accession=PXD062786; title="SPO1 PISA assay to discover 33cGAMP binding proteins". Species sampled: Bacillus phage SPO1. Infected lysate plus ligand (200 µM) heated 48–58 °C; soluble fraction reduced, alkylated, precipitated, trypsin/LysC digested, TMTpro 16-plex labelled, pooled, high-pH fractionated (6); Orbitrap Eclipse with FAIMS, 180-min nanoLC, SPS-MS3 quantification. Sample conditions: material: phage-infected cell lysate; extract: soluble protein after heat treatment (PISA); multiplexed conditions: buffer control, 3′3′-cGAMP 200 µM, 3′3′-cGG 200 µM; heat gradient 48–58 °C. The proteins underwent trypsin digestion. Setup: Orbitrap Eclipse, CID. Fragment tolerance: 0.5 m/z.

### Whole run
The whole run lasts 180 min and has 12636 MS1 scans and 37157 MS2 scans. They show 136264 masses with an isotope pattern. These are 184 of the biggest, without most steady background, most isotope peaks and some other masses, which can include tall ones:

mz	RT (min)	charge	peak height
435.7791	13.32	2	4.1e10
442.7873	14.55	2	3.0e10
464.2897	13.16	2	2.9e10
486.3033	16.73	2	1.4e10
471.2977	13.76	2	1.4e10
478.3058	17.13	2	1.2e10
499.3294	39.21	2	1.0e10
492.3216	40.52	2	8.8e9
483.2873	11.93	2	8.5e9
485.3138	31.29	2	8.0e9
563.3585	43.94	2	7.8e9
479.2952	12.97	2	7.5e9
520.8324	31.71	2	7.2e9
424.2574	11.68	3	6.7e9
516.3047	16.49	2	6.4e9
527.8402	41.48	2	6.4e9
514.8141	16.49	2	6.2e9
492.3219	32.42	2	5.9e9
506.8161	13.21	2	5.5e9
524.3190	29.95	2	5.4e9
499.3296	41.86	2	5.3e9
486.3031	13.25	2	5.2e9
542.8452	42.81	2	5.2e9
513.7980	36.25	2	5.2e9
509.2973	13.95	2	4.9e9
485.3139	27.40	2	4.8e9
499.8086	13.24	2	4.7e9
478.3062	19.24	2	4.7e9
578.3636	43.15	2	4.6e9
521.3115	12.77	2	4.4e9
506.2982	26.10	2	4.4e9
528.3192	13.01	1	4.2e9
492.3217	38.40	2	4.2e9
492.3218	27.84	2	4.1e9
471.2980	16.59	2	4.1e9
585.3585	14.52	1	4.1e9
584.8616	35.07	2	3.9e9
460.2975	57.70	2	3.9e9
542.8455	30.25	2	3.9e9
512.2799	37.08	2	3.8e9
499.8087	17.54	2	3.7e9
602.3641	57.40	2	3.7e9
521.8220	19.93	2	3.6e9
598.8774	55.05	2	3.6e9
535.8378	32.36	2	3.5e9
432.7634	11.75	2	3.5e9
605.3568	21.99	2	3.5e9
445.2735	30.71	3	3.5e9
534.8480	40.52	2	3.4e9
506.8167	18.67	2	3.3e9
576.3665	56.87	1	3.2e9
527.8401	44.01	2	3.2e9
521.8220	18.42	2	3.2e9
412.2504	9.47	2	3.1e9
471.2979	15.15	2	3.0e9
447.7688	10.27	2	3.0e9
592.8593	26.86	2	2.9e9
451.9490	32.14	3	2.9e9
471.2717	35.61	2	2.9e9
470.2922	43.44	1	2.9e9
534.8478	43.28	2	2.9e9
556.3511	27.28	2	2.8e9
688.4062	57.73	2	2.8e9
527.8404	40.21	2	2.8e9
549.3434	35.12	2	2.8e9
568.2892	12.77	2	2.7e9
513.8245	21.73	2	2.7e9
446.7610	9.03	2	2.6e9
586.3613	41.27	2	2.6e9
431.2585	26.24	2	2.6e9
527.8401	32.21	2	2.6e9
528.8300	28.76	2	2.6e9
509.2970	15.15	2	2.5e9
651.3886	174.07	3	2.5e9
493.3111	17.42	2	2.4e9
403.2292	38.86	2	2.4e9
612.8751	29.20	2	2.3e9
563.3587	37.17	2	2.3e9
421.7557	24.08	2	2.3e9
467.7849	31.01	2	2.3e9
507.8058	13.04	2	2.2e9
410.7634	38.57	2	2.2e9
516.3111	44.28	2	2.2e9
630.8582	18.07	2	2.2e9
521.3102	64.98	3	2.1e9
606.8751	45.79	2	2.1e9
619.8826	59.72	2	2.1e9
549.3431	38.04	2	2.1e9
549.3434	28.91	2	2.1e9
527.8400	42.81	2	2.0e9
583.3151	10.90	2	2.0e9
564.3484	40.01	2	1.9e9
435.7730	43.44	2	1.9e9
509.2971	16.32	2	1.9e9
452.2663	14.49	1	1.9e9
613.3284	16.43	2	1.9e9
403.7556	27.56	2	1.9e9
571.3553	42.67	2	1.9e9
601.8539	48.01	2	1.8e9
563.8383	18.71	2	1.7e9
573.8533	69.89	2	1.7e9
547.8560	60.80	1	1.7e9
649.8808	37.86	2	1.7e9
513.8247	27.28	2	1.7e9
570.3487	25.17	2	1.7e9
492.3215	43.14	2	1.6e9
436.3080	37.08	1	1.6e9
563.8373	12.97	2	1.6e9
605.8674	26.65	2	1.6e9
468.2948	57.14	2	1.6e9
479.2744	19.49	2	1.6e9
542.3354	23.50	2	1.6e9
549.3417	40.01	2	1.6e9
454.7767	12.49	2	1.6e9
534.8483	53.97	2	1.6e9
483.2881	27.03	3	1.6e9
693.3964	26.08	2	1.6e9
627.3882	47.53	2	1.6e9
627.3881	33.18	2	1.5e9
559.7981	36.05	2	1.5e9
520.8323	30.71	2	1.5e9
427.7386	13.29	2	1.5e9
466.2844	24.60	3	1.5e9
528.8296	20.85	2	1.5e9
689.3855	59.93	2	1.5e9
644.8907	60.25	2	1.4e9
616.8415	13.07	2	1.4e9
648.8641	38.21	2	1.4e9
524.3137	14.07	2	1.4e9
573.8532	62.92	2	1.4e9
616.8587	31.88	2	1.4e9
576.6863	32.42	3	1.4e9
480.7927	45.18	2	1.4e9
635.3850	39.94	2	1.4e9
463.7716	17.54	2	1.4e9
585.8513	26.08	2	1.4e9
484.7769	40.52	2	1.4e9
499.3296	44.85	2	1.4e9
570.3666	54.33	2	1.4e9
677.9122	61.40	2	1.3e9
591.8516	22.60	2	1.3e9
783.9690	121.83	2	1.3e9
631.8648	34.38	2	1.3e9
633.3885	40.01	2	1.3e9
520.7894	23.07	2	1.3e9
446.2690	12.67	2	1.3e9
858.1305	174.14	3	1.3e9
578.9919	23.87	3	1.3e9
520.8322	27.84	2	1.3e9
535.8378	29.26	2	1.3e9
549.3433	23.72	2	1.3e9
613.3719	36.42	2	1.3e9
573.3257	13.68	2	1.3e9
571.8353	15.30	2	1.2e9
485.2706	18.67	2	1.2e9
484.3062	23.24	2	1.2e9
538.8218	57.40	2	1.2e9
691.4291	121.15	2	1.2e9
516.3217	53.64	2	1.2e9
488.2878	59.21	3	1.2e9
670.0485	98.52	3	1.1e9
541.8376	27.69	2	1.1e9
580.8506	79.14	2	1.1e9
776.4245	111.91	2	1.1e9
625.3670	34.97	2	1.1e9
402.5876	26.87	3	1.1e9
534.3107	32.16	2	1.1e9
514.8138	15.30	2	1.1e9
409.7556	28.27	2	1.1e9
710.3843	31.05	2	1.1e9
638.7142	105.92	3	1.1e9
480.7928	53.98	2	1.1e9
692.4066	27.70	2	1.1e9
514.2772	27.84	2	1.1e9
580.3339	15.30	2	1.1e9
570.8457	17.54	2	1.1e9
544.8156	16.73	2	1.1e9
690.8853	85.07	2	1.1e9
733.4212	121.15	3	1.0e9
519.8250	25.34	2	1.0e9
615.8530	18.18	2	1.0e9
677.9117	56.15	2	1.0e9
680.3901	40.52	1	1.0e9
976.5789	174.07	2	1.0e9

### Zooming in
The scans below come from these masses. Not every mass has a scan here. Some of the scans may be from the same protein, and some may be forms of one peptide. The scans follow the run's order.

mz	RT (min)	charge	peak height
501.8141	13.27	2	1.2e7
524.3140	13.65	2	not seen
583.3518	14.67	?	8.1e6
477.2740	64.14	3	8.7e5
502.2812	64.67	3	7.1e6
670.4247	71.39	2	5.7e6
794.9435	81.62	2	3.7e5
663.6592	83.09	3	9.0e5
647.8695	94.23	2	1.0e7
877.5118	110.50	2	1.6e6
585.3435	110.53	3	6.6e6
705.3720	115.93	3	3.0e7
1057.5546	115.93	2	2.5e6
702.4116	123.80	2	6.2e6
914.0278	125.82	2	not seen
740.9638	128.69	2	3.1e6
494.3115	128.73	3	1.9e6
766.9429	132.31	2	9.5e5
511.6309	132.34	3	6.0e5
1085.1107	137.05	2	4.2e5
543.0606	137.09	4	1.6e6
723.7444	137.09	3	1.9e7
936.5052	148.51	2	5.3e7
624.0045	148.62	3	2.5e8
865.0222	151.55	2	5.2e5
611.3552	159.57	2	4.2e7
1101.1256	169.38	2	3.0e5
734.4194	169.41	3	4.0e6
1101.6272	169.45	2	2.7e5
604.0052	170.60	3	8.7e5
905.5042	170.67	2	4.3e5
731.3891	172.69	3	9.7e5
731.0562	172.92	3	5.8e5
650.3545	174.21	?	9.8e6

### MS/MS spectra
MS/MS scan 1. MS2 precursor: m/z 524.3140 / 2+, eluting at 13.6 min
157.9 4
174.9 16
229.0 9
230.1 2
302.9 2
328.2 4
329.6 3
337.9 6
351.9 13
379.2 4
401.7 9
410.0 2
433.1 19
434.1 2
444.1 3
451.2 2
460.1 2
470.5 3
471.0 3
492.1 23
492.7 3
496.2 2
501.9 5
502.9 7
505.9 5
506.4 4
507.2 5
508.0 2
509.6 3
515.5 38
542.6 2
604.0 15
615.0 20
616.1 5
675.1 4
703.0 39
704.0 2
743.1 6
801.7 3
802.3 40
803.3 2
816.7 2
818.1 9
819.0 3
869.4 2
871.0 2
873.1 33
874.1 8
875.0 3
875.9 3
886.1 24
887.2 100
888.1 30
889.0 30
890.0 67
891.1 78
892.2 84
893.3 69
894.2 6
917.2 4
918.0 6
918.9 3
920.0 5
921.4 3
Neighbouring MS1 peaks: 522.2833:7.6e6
Proposed sequence: [+304.2071]-QGNVVAR (35%); else something unlisted (65%)
Assigned peaks: y1 +R = 174.9, y4 +VVA = 444.1, y6 +GN = 615.0, b1 +[+304.2071]-Q = 433.1, b3 +GN = 604.0, b4 +V = 703.0, b5 +V = 802.3, b6 +A = 873.1, y1-NH3 = 157.9, b1 iso1 = 434.1, y6 iso1 = 616.1, b4 iso1 = 704.0, b5 iso1 = 803.3, b6 iso1 = 874.1

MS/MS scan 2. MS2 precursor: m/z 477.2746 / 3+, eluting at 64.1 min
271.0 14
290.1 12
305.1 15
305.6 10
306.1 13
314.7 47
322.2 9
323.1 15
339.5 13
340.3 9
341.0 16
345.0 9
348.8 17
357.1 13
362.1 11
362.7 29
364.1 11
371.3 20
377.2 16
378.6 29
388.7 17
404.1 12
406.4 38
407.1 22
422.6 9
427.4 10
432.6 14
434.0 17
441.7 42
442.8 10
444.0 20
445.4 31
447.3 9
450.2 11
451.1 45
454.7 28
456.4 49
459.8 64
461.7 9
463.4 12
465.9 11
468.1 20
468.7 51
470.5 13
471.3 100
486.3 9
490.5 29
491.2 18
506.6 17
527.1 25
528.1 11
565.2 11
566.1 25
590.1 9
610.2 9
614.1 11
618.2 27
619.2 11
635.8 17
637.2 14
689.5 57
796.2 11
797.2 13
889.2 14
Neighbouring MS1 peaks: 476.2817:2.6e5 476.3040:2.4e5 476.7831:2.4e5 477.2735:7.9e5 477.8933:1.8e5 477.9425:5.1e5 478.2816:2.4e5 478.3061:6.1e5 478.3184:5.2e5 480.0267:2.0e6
Proposed sequence: [+304.2071]-HVSIAQLSDR (99%)
Assigned peaks: y2 +DR = 290.1, y3 +S = 377.2, y4 +L = 490.5, y6 +AQ = 689.5, y8++ +SI = 445.4, b3++ +[+304.2071]-HVS = 314.7

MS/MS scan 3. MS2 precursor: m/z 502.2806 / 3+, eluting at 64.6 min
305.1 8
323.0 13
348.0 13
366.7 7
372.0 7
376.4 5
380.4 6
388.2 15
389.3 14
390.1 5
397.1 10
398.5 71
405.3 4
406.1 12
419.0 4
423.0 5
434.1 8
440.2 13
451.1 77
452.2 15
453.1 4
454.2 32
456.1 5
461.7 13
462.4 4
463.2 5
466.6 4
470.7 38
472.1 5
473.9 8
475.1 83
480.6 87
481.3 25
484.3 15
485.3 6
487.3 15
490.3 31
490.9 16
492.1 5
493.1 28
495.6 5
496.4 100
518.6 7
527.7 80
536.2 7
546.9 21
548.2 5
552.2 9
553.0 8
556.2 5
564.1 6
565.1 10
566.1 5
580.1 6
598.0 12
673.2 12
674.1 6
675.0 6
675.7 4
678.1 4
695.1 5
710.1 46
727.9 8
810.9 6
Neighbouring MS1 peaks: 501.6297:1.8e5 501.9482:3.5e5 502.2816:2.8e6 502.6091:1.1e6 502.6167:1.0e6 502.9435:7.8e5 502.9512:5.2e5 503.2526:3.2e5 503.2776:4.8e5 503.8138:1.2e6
Proposed sequence: [+304.2071]-LM[+15.9949]DLM[+15.9949]NK[+304.2071] (20%); else [+304.2071]-TGTM[+15.9949]TQNK[+304.2071] (10%); else something unlisted (70%)
Another sequence also explains some of the peaks.
Assigned peaks (first sequence): y1 +K[+304.2071] = 451.1, b6++ = 527.7, b4-H2O++ = 388.2, y5++ or b5++ = 470.7, prec-H2O+++ = 496.4, y1 iso1 = 452.2

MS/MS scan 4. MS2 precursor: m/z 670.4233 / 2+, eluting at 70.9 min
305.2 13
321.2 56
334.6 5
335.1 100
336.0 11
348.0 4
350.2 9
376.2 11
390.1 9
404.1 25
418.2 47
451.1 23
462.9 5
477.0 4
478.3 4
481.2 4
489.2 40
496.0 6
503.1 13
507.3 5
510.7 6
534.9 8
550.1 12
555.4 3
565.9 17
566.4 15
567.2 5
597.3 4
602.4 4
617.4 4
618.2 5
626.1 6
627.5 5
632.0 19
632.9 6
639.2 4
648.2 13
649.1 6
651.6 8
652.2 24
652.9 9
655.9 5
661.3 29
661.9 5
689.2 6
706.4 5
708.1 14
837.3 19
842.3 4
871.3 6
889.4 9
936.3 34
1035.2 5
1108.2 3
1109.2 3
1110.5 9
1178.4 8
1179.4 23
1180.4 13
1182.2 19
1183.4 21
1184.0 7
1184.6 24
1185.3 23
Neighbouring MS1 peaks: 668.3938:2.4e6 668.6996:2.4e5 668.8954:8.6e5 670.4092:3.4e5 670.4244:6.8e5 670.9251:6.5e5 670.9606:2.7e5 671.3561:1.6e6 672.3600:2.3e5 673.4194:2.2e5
Proposed sequence: [+304.2071]-VVEGTVK[+304.2071] (99%)
Assigned peaks: y1 +K[+304.2071] = 451.1, y2 +V = 550.1, y4 +GT = 708.1, y5 +E = 837.3, y6 +V = 936.3, b1 +[+304.2071]-V = 404.1, b2 +V = 503.1, b3 +E = 632.0, b4 +G = 689.2, b6 +TV = 889.4, b6-H2O = 871.3, a1 = 376.2, prec-H2O++ = 661.3, b3 iso1 = 632.9

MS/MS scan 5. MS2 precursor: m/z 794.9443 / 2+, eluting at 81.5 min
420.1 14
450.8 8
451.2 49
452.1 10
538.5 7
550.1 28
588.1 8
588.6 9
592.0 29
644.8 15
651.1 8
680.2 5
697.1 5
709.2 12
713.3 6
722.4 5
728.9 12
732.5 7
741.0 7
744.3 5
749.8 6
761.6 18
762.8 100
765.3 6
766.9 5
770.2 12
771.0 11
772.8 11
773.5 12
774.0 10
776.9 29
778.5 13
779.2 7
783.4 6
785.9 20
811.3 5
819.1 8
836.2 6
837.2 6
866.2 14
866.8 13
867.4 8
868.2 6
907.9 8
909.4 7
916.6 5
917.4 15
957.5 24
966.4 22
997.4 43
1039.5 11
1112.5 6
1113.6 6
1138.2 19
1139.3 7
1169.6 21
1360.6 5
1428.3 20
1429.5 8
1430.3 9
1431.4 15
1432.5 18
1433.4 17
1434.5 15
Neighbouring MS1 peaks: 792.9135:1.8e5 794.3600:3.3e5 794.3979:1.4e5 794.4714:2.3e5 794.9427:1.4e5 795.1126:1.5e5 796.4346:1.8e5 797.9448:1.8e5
Proposed sequence: [+304.2071]-DGDGGIGYVK[+304.2071] (85%); else something unlisted (15%)
Assigned peaks: y1 +K[+304.2071] = 451.2, y2 +V = 550.1, y3 +Y = 713.3, y4 +G = 770.2, y7 +GGI = 997.4, y8 +D = 1112.5, y9 +G = 1169.6, b1 +[+304.2071]-D = 420.1, b3 +GD = 592.0, b6 +GGI = 819.1, b8 +GY = 1039.5, b9 +V = 1138.2, prec-H2O++ = 785.9, y1 iso1 = 452.1, b9 iso1 = 1139.3

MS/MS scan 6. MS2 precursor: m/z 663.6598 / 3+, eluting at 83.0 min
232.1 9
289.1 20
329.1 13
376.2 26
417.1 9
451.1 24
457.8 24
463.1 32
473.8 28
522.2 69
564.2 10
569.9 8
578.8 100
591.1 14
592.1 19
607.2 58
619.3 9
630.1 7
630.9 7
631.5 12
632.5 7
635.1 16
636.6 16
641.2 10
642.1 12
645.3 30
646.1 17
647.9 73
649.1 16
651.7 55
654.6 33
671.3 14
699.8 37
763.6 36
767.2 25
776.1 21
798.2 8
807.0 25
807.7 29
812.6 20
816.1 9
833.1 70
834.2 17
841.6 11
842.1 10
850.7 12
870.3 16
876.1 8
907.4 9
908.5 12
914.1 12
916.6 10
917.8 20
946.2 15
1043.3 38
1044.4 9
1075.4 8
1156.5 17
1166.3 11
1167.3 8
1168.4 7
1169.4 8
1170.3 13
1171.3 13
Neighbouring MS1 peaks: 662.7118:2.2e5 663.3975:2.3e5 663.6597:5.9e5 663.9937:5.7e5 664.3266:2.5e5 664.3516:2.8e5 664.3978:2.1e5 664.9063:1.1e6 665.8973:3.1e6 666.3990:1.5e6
Proposed sequence: [+304.2071]-ESM[+15.9949]VFEIGQGQSSGGR (99%)
Assigned peaks: y3 +GGR = 289.1, y4 +S = 376.2, y5 +S = 463.1, y6 +Q = 591.1, y7 +G = 647.9, y8 +Q = 776.1, y9 +G = 833.1, y9++ = 417.1, y10 +I = 946.2, y10++ = 473.8, y11 +E = 1075.4, b4 = 767.2, b5 +F = 914.1, b6 +E = 1043.3, b6++ = 522.2, b7 +I = 1156.5, b7++ = 578.8, b8++ +G = 607.2, b9++ +Q = 671.3, b10++ +G = 699.8, b11++ +Q = 763.6, b12++ +S = 807.7, b13++ +S = 850.7, y7-H2O = 630.1, b12-H2O++ = 798.2, b14-H2O++ = 870.3, y2 or y5++ = 232.1, y7 iso1 = 649.1, y9 iso1 = 834.2, b6 iso1 = 1044.4

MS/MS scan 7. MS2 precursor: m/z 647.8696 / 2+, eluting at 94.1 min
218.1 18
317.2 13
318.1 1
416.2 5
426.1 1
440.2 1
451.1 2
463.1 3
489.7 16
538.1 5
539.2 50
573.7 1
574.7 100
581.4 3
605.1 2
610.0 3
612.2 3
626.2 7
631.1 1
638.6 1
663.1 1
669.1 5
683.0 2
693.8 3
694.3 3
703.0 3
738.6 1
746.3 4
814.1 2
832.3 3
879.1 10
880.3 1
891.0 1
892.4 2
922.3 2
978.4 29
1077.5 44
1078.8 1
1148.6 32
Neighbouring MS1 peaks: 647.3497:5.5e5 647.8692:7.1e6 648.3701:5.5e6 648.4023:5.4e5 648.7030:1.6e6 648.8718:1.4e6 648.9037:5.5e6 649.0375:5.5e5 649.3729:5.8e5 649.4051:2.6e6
Proposed sequence: [+304.2071]-SAYGPVVVAQ (99%)
Assigned peaks: y2 +AQ = 218.1, y3 +V = 317.2, y4 +V = 416.2, y6 +PV = 612.2, y8 +YG = 832.3, b2 +[+304.2071]-SA = 463.1, b3 +Y = 626.2, b6 +GPV = 879.1, b7 +V = 978.4, b8 +V = 1077.5, b9 +A = 1148.6, b6 iso1 = 880.3

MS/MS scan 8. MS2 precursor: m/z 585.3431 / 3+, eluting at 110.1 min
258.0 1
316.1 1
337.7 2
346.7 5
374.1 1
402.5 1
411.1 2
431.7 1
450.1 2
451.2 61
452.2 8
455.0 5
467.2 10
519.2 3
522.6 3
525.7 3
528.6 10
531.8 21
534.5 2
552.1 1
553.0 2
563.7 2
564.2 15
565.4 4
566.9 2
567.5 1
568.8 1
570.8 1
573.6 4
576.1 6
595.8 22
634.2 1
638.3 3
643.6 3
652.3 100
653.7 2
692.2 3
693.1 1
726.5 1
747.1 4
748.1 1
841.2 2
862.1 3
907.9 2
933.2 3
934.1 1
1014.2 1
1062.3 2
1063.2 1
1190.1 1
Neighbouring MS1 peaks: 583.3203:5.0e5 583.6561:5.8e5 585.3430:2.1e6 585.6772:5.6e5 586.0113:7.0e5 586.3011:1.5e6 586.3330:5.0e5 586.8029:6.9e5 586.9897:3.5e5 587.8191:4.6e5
Proposed sequence: [+304.2071]-VETLDAEQIK[+304.2071] (99%)
Assigned peaks: y1 +K[+304.2071] = 451.2, y2 +I = 564.2, y3 +Q = 692.2, y3++ = 346.7, b4 = 747.1, b5 +D = 862.1, b6 +A = 933.2, b6++ = 467.2, b7++ +E = 531.8, b8++ +Q = 595.8, b9++ +I = 652.3, b7-H2O++ = 522.6, y1 iso1 = 452.2, y3 iso1 = 693.1, b4 iso1 = 748.1, b6 iso1 = 934.1

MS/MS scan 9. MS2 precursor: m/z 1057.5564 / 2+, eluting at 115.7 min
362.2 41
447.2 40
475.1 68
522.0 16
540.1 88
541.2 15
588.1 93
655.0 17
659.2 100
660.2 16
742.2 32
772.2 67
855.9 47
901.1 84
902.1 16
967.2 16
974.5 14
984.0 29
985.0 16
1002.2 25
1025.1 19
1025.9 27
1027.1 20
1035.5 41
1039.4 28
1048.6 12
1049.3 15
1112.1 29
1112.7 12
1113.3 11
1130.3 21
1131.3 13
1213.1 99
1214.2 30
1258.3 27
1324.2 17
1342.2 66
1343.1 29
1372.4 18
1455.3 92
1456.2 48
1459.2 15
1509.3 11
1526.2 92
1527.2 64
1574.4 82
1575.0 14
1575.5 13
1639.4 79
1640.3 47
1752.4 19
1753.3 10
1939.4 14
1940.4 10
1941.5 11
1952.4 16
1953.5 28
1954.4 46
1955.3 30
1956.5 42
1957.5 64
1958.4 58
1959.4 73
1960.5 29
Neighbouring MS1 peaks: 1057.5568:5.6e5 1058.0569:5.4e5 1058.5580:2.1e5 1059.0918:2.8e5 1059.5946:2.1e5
Proposed sequence: [+304.2071]-GILALETQQNSDTTYR (99%)
Assigned peaks: y4 = 540.1, y5 +D = 655.0, y6 +S = 742.2, y7 +N = 855.9, y8 +Q = 984.0, y9 +Q = 1112.1, y10 +T = 1213.1, y11 +E = 1342.2, y12 +L = 1455.3, y14 +LA = 1639.4, b1 +[+304.2071]-G = 362.2, b2 +I = 475.1, b3 +L = 588.1, b4 +A = 659.2, b5 +L = 772.2, b6 +E = 901.1, b7 +T = 1002.2, b8 +Q = 1130.3, b9 +Q = 1258.3, b10 +N = 1372.4, b12 +SD = 1574.4, y4-H2O = 522.0, y8-NH3 = 967.2, y11-H2O = 1324.2, y13-NH3 = 1509.3, a2 = 447.2, a7 = 974.5, prec-H2O++ = 1048.6, y4 iso1 = 541.2, b4 iso1 = 660.2, b6 iso1 = 902.1, y8 iso1 = 985.0, b8 iso1 = 1131.3, y10 iso1 = 1214.2, y11 iso1 = 1343.1, y12 iso1 = 1456.2, y14 iso1 = 1640.3

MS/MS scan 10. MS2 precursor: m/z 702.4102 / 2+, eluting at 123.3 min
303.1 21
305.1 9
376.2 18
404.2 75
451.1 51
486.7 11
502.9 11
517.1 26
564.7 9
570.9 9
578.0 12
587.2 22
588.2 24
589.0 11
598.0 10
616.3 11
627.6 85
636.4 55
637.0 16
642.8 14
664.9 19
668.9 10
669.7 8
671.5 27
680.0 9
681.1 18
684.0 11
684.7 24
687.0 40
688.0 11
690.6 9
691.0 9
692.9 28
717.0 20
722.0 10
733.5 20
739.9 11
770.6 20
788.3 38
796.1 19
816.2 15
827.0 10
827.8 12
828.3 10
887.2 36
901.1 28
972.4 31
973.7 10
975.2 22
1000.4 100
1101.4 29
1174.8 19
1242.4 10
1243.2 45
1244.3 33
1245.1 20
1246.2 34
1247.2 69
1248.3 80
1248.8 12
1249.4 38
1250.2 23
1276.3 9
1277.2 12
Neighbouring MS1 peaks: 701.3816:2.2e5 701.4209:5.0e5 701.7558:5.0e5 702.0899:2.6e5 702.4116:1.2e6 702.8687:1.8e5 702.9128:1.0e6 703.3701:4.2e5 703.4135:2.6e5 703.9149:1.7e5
Proposed sequence: [+304.2071]-VLAEAIAEGAR (99%)
Assigned peaks: y3 +GAR = 303.1, y5 +AE = 502.9, y6 +I = 616.3, y7 +A = 687.0, y8 +E = 816.2, y9 +A = 887.2, y10 +L = 1000.4, b1 +[+304.2071]-V = 404.2, b2 +L = 517.1, b3 +A = 588.2, b4 +E = 717.0, b5 +A = 788.3, b7 +IA = 972.4, b8 +E = 1101.4, a1 = 376.2, b3 iso1 = 589.0, y7 iso1 = 688.0

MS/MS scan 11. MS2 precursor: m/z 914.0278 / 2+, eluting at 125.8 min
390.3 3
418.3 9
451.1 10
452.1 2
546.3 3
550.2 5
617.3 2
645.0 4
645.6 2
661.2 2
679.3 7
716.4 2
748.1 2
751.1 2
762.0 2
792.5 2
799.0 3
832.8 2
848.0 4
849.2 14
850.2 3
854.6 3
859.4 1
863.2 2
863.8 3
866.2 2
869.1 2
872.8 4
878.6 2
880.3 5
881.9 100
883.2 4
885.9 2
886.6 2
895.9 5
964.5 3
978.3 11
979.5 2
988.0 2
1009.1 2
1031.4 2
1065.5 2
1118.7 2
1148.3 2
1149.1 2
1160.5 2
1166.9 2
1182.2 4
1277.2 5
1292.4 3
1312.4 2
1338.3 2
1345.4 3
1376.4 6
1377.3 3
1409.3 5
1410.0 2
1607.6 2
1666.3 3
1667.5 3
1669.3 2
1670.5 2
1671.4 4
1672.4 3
Proposed sequence: [+304.2071]-IAGVAM[+15.9949]DGIEVK[+304.2071] (99%)
Assigned peaks: y1 +K[+304.2071] = 451.1, y2 +V = 550.2, y3 +E = 679.3, y5 +GI = 849.2, y6 +D = 964.5, b1 +[+304.2071]-I = 418.3, b3 +AG = 546.3, b5 +VA = 716.4, b6 +M[+15.9949] = 863.2, b7 +D = 978.3, b11 = 1376.4, a1 = 390.3, y1 iso1 = 452.1, y5 iso1 = 850.2, b7 iso1 = 979.5, b11 iso1 = 1377.3

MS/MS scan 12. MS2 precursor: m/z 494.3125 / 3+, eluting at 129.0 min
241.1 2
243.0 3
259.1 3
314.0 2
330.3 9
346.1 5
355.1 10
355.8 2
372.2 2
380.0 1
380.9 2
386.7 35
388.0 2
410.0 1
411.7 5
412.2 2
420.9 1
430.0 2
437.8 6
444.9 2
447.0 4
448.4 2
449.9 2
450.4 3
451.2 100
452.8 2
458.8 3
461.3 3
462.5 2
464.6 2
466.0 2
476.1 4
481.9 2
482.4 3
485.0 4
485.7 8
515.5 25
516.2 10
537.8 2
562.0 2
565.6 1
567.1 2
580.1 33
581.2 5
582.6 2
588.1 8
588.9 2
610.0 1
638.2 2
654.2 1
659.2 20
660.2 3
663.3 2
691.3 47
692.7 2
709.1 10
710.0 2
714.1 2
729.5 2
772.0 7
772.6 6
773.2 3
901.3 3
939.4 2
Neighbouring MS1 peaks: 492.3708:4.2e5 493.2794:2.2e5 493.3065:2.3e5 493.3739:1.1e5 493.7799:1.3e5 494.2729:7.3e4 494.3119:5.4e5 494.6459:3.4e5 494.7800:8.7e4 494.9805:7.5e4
Proposed sequence: [+304.2071]-ALVALEEK[+304.2071] (95%)
Assigned peaks: y2 +EK[+304.2071] = 580.1, y3 +E = 709.1, y3++ = 355.1, y4++ +L = 411.7, y5++ +A = 447.0, b3 +[+304.2071]-ALV = 588.1, b4 +A = 659.2, b4++ = 330.3, b5++ +L = 386.7, b6 +E = 901.3, b7++ +E = 515.5, y3-H2O = 691.3, y1 or b6++ = 451.2, y2 iso1 = 581.2, b4 iso1 = 660.2, y3 iso1 = 710.0

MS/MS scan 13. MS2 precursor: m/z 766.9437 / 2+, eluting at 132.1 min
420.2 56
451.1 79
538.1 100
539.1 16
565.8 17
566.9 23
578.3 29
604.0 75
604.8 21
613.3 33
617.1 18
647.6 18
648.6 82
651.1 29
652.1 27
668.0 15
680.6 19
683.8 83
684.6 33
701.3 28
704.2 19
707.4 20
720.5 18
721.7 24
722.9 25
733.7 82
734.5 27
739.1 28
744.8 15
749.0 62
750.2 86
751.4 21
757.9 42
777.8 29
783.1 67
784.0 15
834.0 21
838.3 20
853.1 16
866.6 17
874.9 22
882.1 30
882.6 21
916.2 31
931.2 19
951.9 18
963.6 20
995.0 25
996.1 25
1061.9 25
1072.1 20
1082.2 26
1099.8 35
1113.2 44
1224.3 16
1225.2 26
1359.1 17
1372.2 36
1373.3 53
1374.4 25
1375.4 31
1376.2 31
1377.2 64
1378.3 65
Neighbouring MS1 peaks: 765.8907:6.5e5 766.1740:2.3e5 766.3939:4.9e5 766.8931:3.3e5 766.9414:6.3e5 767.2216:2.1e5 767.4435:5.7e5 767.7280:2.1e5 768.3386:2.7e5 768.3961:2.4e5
Proposed sequence: [+304.2071]-DFTDVLSK[+304.2071] (98%)
Assigned peaks: y1 +K[+304.2071] = 451.1, y2 +S = 538.1, y3 +L = 651.1, y4 +V = 750.2, y7 +FTD = 1113.2, b1 +[+304.2071]-D = 420.2, b2 +F = 566.9, b3 +T = 668.0, b4 +D = 783.1, b5 +V = 882.1, b7 +LS = 1082.2, prec-H2O++ = 757.9, y4 iso1 = 751.4, b4 iso1 = 784.0

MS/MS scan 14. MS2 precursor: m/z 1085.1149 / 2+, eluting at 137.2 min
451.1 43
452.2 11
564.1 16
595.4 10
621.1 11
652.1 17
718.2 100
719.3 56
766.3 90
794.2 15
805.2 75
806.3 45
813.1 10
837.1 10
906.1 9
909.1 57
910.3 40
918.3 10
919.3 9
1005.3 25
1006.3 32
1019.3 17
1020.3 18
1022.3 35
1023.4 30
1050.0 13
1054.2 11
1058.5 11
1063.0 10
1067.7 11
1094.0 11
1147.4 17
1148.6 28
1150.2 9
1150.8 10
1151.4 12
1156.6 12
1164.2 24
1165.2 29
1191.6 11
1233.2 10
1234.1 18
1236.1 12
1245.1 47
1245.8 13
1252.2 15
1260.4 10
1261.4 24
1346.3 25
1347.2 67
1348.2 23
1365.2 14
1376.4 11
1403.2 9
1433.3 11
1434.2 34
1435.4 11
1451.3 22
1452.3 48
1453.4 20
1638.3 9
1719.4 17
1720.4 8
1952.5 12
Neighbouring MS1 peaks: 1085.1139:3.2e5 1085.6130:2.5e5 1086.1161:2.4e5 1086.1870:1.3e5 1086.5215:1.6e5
Proposed sequence: [+304.2071]-GTTTEDIAASISPGLK[+304.2071] (99%)
Assigned peaks: y1 +K[+304.2071] = 451.1, y3 +GL = 621.1, y4 +P = 718.2, y5 +S = 805.2, y6 +I = 918.3, y7 +S = 1005.3, y9 +AA = 1147.4, y10 +I = 1260.4, b5 = 794.2, b6 +D = 909.1, b7 +I = 1022.3, b9 +AA = 1164.2, b12 +SIS = 1451.3, b12-H2O = 1433.3, b3 or y2 = 564.1, y1 iso1 = 452.2, y4 iso1 = 719.3, y5 iso1 = 806.3, b6 iso1 = 910.3

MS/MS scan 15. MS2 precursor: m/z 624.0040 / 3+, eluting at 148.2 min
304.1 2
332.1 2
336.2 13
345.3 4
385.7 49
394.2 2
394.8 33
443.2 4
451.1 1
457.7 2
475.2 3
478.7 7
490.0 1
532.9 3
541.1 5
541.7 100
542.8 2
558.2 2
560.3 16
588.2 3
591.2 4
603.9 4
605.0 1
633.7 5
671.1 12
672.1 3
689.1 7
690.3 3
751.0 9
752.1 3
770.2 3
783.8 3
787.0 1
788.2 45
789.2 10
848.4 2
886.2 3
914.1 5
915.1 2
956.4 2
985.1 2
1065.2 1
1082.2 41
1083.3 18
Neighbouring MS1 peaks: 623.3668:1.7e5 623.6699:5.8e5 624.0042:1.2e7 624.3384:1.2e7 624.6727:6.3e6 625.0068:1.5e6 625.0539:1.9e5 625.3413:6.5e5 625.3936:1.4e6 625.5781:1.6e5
Proposed sequence: [+304.2071]-AVITVPAYFNDAER (99%)
Assigned peaks: y4 = 490.0, y5 +N = 603.9, y6 +F = 751.0, y7 +Y = 914.1, y8 +A = 985.1, y9 +P = 1082.2, y9++ = 541.7, y10++ +V = 591.2, b3 +[+304.2071]-AVI = 588.2, b4 +T = 689.1, b5 +V = 788.2, b5++ = 394.8, b7 +PA = 956.4, b7++ = 478.7, b8++ +Y = 560.3, b9++ +F = 633.7, b12++ +NDA = 783.8, b13++ +E = 848.4, b4-H2O = 671.1, b5-H2O = 770.2, y5 iso1 = 605.0, b4-H2O iso1 = 672.1, b4 iso1 = 690.3, y6 iso1 = 752.1, b5 iso1 = 789.2, y7 iso1 = 915.1, y9 iso1 = 1083.3

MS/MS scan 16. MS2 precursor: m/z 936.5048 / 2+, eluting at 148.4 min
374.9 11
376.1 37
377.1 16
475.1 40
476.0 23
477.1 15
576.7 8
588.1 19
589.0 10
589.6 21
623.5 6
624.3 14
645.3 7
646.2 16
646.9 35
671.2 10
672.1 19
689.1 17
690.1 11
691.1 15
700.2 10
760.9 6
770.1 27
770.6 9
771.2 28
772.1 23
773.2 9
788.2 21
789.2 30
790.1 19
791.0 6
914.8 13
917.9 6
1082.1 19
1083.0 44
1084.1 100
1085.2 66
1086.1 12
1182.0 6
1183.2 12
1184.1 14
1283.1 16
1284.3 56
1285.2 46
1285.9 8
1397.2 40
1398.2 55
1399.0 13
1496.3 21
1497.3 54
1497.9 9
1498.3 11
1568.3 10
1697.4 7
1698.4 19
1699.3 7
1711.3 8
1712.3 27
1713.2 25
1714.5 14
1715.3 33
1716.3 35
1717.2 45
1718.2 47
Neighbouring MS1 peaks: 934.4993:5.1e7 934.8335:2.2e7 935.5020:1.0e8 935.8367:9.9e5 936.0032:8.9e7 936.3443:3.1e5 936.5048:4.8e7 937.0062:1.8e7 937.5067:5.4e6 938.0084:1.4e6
Proposed sequence: [+304.2071]-AVITVPAYFNDAER at M+2 (35%); else [+304.2071]-AVITVPAYFN[+0.9840]DAER at M+1 (5%); else something unlisted (60%)
Deamidation and a 13C precursor both add about 1 Da.
Assigned peaks (first sequence): y3 +AER = 374.9, y9 = 1082.1, b1 +[+304.2071]-A = 376.1, b2 +V = 475.1, b3 +I = 588.1, b5 +TV = 788.2, b4-H2O = 671.2, b4 or y12-H2O++ = 689.1, b3 iso1 = 589.0

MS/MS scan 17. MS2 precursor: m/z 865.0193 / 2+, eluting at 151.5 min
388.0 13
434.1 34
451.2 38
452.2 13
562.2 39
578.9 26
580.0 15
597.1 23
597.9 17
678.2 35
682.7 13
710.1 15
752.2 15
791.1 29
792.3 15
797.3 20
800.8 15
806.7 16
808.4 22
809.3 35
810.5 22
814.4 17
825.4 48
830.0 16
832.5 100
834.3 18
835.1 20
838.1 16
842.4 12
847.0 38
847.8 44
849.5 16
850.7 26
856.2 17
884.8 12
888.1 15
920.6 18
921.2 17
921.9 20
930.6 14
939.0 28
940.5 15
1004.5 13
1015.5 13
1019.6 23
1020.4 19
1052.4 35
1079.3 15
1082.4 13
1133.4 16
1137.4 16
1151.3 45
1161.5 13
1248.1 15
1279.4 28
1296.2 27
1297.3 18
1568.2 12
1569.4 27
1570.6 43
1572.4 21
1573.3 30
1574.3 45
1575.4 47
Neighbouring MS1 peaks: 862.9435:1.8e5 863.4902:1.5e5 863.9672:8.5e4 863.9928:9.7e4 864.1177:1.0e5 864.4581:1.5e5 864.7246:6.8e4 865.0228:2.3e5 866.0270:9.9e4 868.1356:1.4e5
Proposed sequence: [+304.2071]-EYIVEIVQK[+304.2071] (99%)
Assigned peaks: y1 +K[+304.2071] = 451.2, y3 +VQ = 678.2, y5 +EI = 920.6, y6 +V = 1019.6, b1 +[+304.2071]-E = 434.1, b2 +Y = 597.1, b3 +I = 710.1, b4 +V = 809.3, y2-NH3 = 562.2, y4 or b4-H2O = 791.1, y1 iso1 = 452.2, b4 iso1 = 810.5

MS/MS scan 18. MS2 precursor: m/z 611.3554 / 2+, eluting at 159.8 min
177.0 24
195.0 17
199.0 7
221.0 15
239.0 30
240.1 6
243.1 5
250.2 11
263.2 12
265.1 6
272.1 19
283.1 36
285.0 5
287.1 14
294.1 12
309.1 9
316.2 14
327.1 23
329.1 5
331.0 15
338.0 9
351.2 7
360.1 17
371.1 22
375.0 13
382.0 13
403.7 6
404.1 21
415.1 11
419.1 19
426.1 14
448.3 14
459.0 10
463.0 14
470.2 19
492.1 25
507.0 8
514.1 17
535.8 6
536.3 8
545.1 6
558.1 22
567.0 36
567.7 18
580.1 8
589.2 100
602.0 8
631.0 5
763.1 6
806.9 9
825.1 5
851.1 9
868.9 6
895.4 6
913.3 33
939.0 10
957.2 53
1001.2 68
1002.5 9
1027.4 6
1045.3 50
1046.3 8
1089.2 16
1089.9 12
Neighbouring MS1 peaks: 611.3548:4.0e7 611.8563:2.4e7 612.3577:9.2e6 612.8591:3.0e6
Proposed sequence: unidentified

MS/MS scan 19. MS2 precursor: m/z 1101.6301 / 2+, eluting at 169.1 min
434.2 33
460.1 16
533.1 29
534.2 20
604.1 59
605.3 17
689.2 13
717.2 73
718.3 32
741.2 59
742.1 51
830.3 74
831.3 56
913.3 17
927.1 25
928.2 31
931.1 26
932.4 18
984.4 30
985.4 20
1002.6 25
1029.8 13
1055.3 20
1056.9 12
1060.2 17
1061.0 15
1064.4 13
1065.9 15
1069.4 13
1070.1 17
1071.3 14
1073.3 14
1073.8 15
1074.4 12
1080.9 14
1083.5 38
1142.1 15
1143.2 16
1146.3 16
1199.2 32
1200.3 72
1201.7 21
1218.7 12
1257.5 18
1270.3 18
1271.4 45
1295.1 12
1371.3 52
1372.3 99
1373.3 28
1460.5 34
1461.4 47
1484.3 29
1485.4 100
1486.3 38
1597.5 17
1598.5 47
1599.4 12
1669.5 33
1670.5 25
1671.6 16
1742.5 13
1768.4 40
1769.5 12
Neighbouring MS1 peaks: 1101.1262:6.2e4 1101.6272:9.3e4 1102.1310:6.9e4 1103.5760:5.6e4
Proposed sequence: [+304.2071]-EVAIITAGSQGEPLAALTR at M+1 (90%); else [+304.2071]-EVAIITAGSQ[+0.9840]GEPLAALTR (5%)
Deamidation and a 13C precursor both add about 1 Da.
Assigned peaks (first sequence): y4 = 460.1, y7 +PLA = 741.2, y9 +GE = 927.1, y10 +Q = 1055.3, y11 +S = 1142.1, y12 +G = 1199.2, y13 +A = 1270.3, y14 +T = 1371.3, y15 +I = 1484.3, y16 +I = 1597.5, b1 +[+304.2071]-E = 434.2, b2 +V = 533.1, b3 +A = 604.1, b4 +I = 717.2, b5 +I = 830.3, b6 +T = 931.1, b9 +AGS = 1146.3, b12 +QGE = 1460.5, b6-H2O = 913.3, b7-H2O = 984.4, b10-NH3 = 1257.5, a4 = 689.2, b3 iso1 = 605.3, b4 iso1 = 718.3, b7-H2O iso1 = 985.4

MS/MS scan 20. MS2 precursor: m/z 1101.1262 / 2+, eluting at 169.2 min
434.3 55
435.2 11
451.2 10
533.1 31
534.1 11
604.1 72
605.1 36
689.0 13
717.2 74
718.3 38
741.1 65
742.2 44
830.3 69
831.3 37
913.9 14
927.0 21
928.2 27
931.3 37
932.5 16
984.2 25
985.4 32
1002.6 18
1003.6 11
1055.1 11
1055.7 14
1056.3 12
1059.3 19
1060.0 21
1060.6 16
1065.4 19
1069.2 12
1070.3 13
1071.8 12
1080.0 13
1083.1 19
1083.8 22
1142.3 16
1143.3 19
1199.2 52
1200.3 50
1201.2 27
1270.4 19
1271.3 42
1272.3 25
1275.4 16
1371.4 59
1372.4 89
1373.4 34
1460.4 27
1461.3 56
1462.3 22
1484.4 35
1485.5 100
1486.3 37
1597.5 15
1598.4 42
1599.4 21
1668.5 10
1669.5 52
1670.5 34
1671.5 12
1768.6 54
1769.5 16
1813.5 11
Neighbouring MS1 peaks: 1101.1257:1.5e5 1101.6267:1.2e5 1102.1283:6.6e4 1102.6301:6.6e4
Proposed sequence: [+304.2071]-EVAIITAGSQGEPLAALTR (99%)
Assigned peaks: y7 = 741.1, y10 +QGE = 1055.1, y11 +S = 1142.3, y12 +G = 1199.2, y13 +A = 1270.4, y14 +T = 1371.4, y15 +I = 1484.4, y16 +I = 1597.5, y17 +A = 1668.5, b2 +[+304.2071]-EV = 533.1, b3 +A = 604.1, b4 +I = 717.2, b5 +I = 830.3, b6 +T = 931.3, b7 +A = 1002.6, b8 +G = 1059.3, b12 = 1460.4, b7-H2O = 984.2, b2 iso1 = 534.1, b3 iso1 = 605.1, b4 iso1 = 718.3, b5 iso1 = 831.3, b6 iso1 = 932.5, b7 iso1 = 1003.6

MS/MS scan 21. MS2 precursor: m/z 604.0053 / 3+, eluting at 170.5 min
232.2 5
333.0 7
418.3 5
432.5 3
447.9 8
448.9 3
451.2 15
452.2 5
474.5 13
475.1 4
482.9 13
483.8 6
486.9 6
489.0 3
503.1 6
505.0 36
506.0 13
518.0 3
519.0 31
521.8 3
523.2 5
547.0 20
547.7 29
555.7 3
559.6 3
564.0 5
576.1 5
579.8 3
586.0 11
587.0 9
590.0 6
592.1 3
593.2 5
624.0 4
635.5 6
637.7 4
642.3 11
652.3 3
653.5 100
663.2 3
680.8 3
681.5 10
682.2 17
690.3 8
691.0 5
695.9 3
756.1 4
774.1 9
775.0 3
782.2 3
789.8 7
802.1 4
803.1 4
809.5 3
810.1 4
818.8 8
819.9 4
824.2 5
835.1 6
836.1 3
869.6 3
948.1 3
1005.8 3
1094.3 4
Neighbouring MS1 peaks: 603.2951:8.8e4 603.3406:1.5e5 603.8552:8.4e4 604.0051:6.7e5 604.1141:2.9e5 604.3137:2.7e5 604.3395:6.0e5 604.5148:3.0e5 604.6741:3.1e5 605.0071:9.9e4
Proposed sequence: [+304.2071]-AAELIYAGIVGDTGR (99%)
Assigned peaks: y3 +TGR = 333.0, y4 +D = 447.9, y5 +G = 505.0, y8 +GIV = 774.1, b3 +[+304.2071]-AAE = 576.1, b7++ = 519.0, b8++ +G = 547.7, b10++ +IV = 653.5, b11++ +G = 681.5, b14++ +DTG = 818.8, y6-H2O = 586.0, y4 iso1 = 448.9, y5 iso1 = 506.0, y8 iso1 = 775.0

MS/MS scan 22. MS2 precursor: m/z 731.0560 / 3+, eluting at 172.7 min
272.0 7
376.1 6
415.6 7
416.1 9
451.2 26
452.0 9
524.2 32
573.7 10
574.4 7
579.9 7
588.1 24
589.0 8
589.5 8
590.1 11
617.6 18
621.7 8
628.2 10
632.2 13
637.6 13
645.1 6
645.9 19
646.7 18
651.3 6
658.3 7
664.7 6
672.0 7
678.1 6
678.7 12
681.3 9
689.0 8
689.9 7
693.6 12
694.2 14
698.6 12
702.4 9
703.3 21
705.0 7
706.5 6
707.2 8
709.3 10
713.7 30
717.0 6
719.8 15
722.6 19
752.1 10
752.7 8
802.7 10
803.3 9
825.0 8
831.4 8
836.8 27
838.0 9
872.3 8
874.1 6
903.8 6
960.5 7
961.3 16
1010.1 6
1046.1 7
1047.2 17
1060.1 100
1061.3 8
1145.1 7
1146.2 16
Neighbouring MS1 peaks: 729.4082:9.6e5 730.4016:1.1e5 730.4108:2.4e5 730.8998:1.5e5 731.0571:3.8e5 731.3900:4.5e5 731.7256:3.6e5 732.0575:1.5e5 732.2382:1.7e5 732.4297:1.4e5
Proposed sequence: [+304.2071]-IAVELADEPIFTSDNPR (99%)
Assigned peaks: y2 +PR = 272.0, y6 = 689.0, y9++ +PIF = 524.2, y11++ +DE = 645.9, y12++ +A = 681.3, b8++ = 573.7, b9++ +P = 621.7, b10++ +I = 678.7, b11++ +F = 752.1, b15++ = 960.5, y14++ or b12++ = 802.7

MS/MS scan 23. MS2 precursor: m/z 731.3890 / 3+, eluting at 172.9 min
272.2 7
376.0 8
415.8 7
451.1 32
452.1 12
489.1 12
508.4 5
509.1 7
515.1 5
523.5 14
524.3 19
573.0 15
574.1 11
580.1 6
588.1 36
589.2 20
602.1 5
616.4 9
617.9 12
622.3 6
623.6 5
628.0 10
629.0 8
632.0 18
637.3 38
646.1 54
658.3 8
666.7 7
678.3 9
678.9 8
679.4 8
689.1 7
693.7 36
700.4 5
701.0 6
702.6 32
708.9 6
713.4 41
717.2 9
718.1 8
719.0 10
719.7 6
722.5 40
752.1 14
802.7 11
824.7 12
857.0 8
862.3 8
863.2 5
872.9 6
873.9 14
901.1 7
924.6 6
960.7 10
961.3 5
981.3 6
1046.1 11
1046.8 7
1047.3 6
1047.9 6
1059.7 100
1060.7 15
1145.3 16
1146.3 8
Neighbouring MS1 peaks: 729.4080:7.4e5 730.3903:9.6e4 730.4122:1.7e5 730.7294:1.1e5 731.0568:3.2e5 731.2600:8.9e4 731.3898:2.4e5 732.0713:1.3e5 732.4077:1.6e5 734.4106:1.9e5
Proposed sequence: [+304.2071]-IAVELADEPIFTSDNPR at M+1 (30%); else something unlisted (70%)
Assigned peaks: y6 = 689.1, y9 +PIF = 1046.1, y9++ = 523.5, y11++ +DE = 646.1, b2 +[+304.2071]-IA = 489.1, b4 +VE = 717.2, b6 +LA = 901.1, b6++ = 451.1, b8 +DE = 1145.3, b8++ = 573.0, b10++ +PI = 678.3, b11++ +F = 752.1, b15++ = 960.7, b12++ or y14++ = 802.7, b8 iso1 = 1146.3

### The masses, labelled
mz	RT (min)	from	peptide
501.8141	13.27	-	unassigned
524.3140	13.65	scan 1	[+304.2071]-QGNVVAR (only a guess)
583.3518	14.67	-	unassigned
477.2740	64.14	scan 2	[+304.2071]-HVSIAQLSDR
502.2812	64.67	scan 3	[+304.2071]-LM[+15.9949]DLM[+15.9949]NK[+304.2071] (only a guess)
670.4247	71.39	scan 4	[+304.2071]-VVEGTVK[+304.2071]
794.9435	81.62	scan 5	[+304.2071]-DGDGGIGYVK[+304.2071]
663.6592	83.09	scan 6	[+304.2071]-ESM[+15.9949]VFEIGQGQSSGGR
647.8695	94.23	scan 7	[+304.2071]-SAYGPVVVAQ
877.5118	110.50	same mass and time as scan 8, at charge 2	[+304.2071]-VETLDAEQIK[+304.2071]
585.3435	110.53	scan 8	[+304.2071]-VETLDAEQIK[+304.2071]
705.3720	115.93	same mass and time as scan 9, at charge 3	[+304.2071]-GILALETQQNSDTTYR
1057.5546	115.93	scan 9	[+304.2071]-GILALETQQNSDTTYR
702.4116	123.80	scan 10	[+304.2071]-VLAEAIAEGAR
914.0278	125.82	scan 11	[+304.2071]-IAGVAM[+15.9949]DGIEVK[+304.2071]
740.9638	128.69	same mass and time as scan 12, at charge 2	[+304.2071]-ALVALEEK[+304.2071]
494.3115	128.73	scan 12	[+304.2071]-ALVALEEK[+304.2071]
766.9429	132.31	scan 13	[+304.2071]-DFTDVLSK[+304.2071]
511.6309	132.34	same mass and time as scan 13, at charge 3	[+304.2071]-DFTDVLSK[+304.2071]
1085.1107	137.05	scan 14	[+304.2071]-GTTTEDIAASISPGLK[+304.2071]
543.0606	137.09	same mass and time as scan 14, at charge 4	[+304.2071]-GTTTEDIAASISPGLK[+304.2071]
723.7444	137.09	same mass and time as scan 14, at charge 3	[+304.2071]-GTTTEDIAASISPGLK[+304.2071]
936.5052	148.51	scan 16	[+304.2071]-AVITVPAYFNDAER at M+2 (only a guess)
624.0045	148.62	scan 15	[+304.2071]-AVITVPAYFNDAER
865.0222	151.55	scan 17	[+304.2071]-EYIVEIVQK[+304.2071]
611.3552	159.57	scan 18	unassigned
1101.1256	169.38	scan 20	[+304.2071]-EVAIITAGSQGEPLAALTR
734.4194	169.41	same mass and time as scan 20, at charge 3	[+304.2071]-EVAIITAGSQGEPLAALTR
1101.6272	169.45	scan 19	[+304.2071]-EVAIITAGSQGEPLAALTR at M+1
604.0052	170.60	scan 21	[+304.2071]-AAELIYAGIVGDTGR
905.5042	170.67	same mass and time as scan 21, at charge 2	[+304.2071]-AAELIYAGIVGDTGR
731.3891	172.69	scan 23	[+304.2071]-IAVELADEPIFTSDNPR at M+1 (only a guess)
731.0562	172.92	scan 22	[+304.2071]-IAVELADEPIFTSDNPR
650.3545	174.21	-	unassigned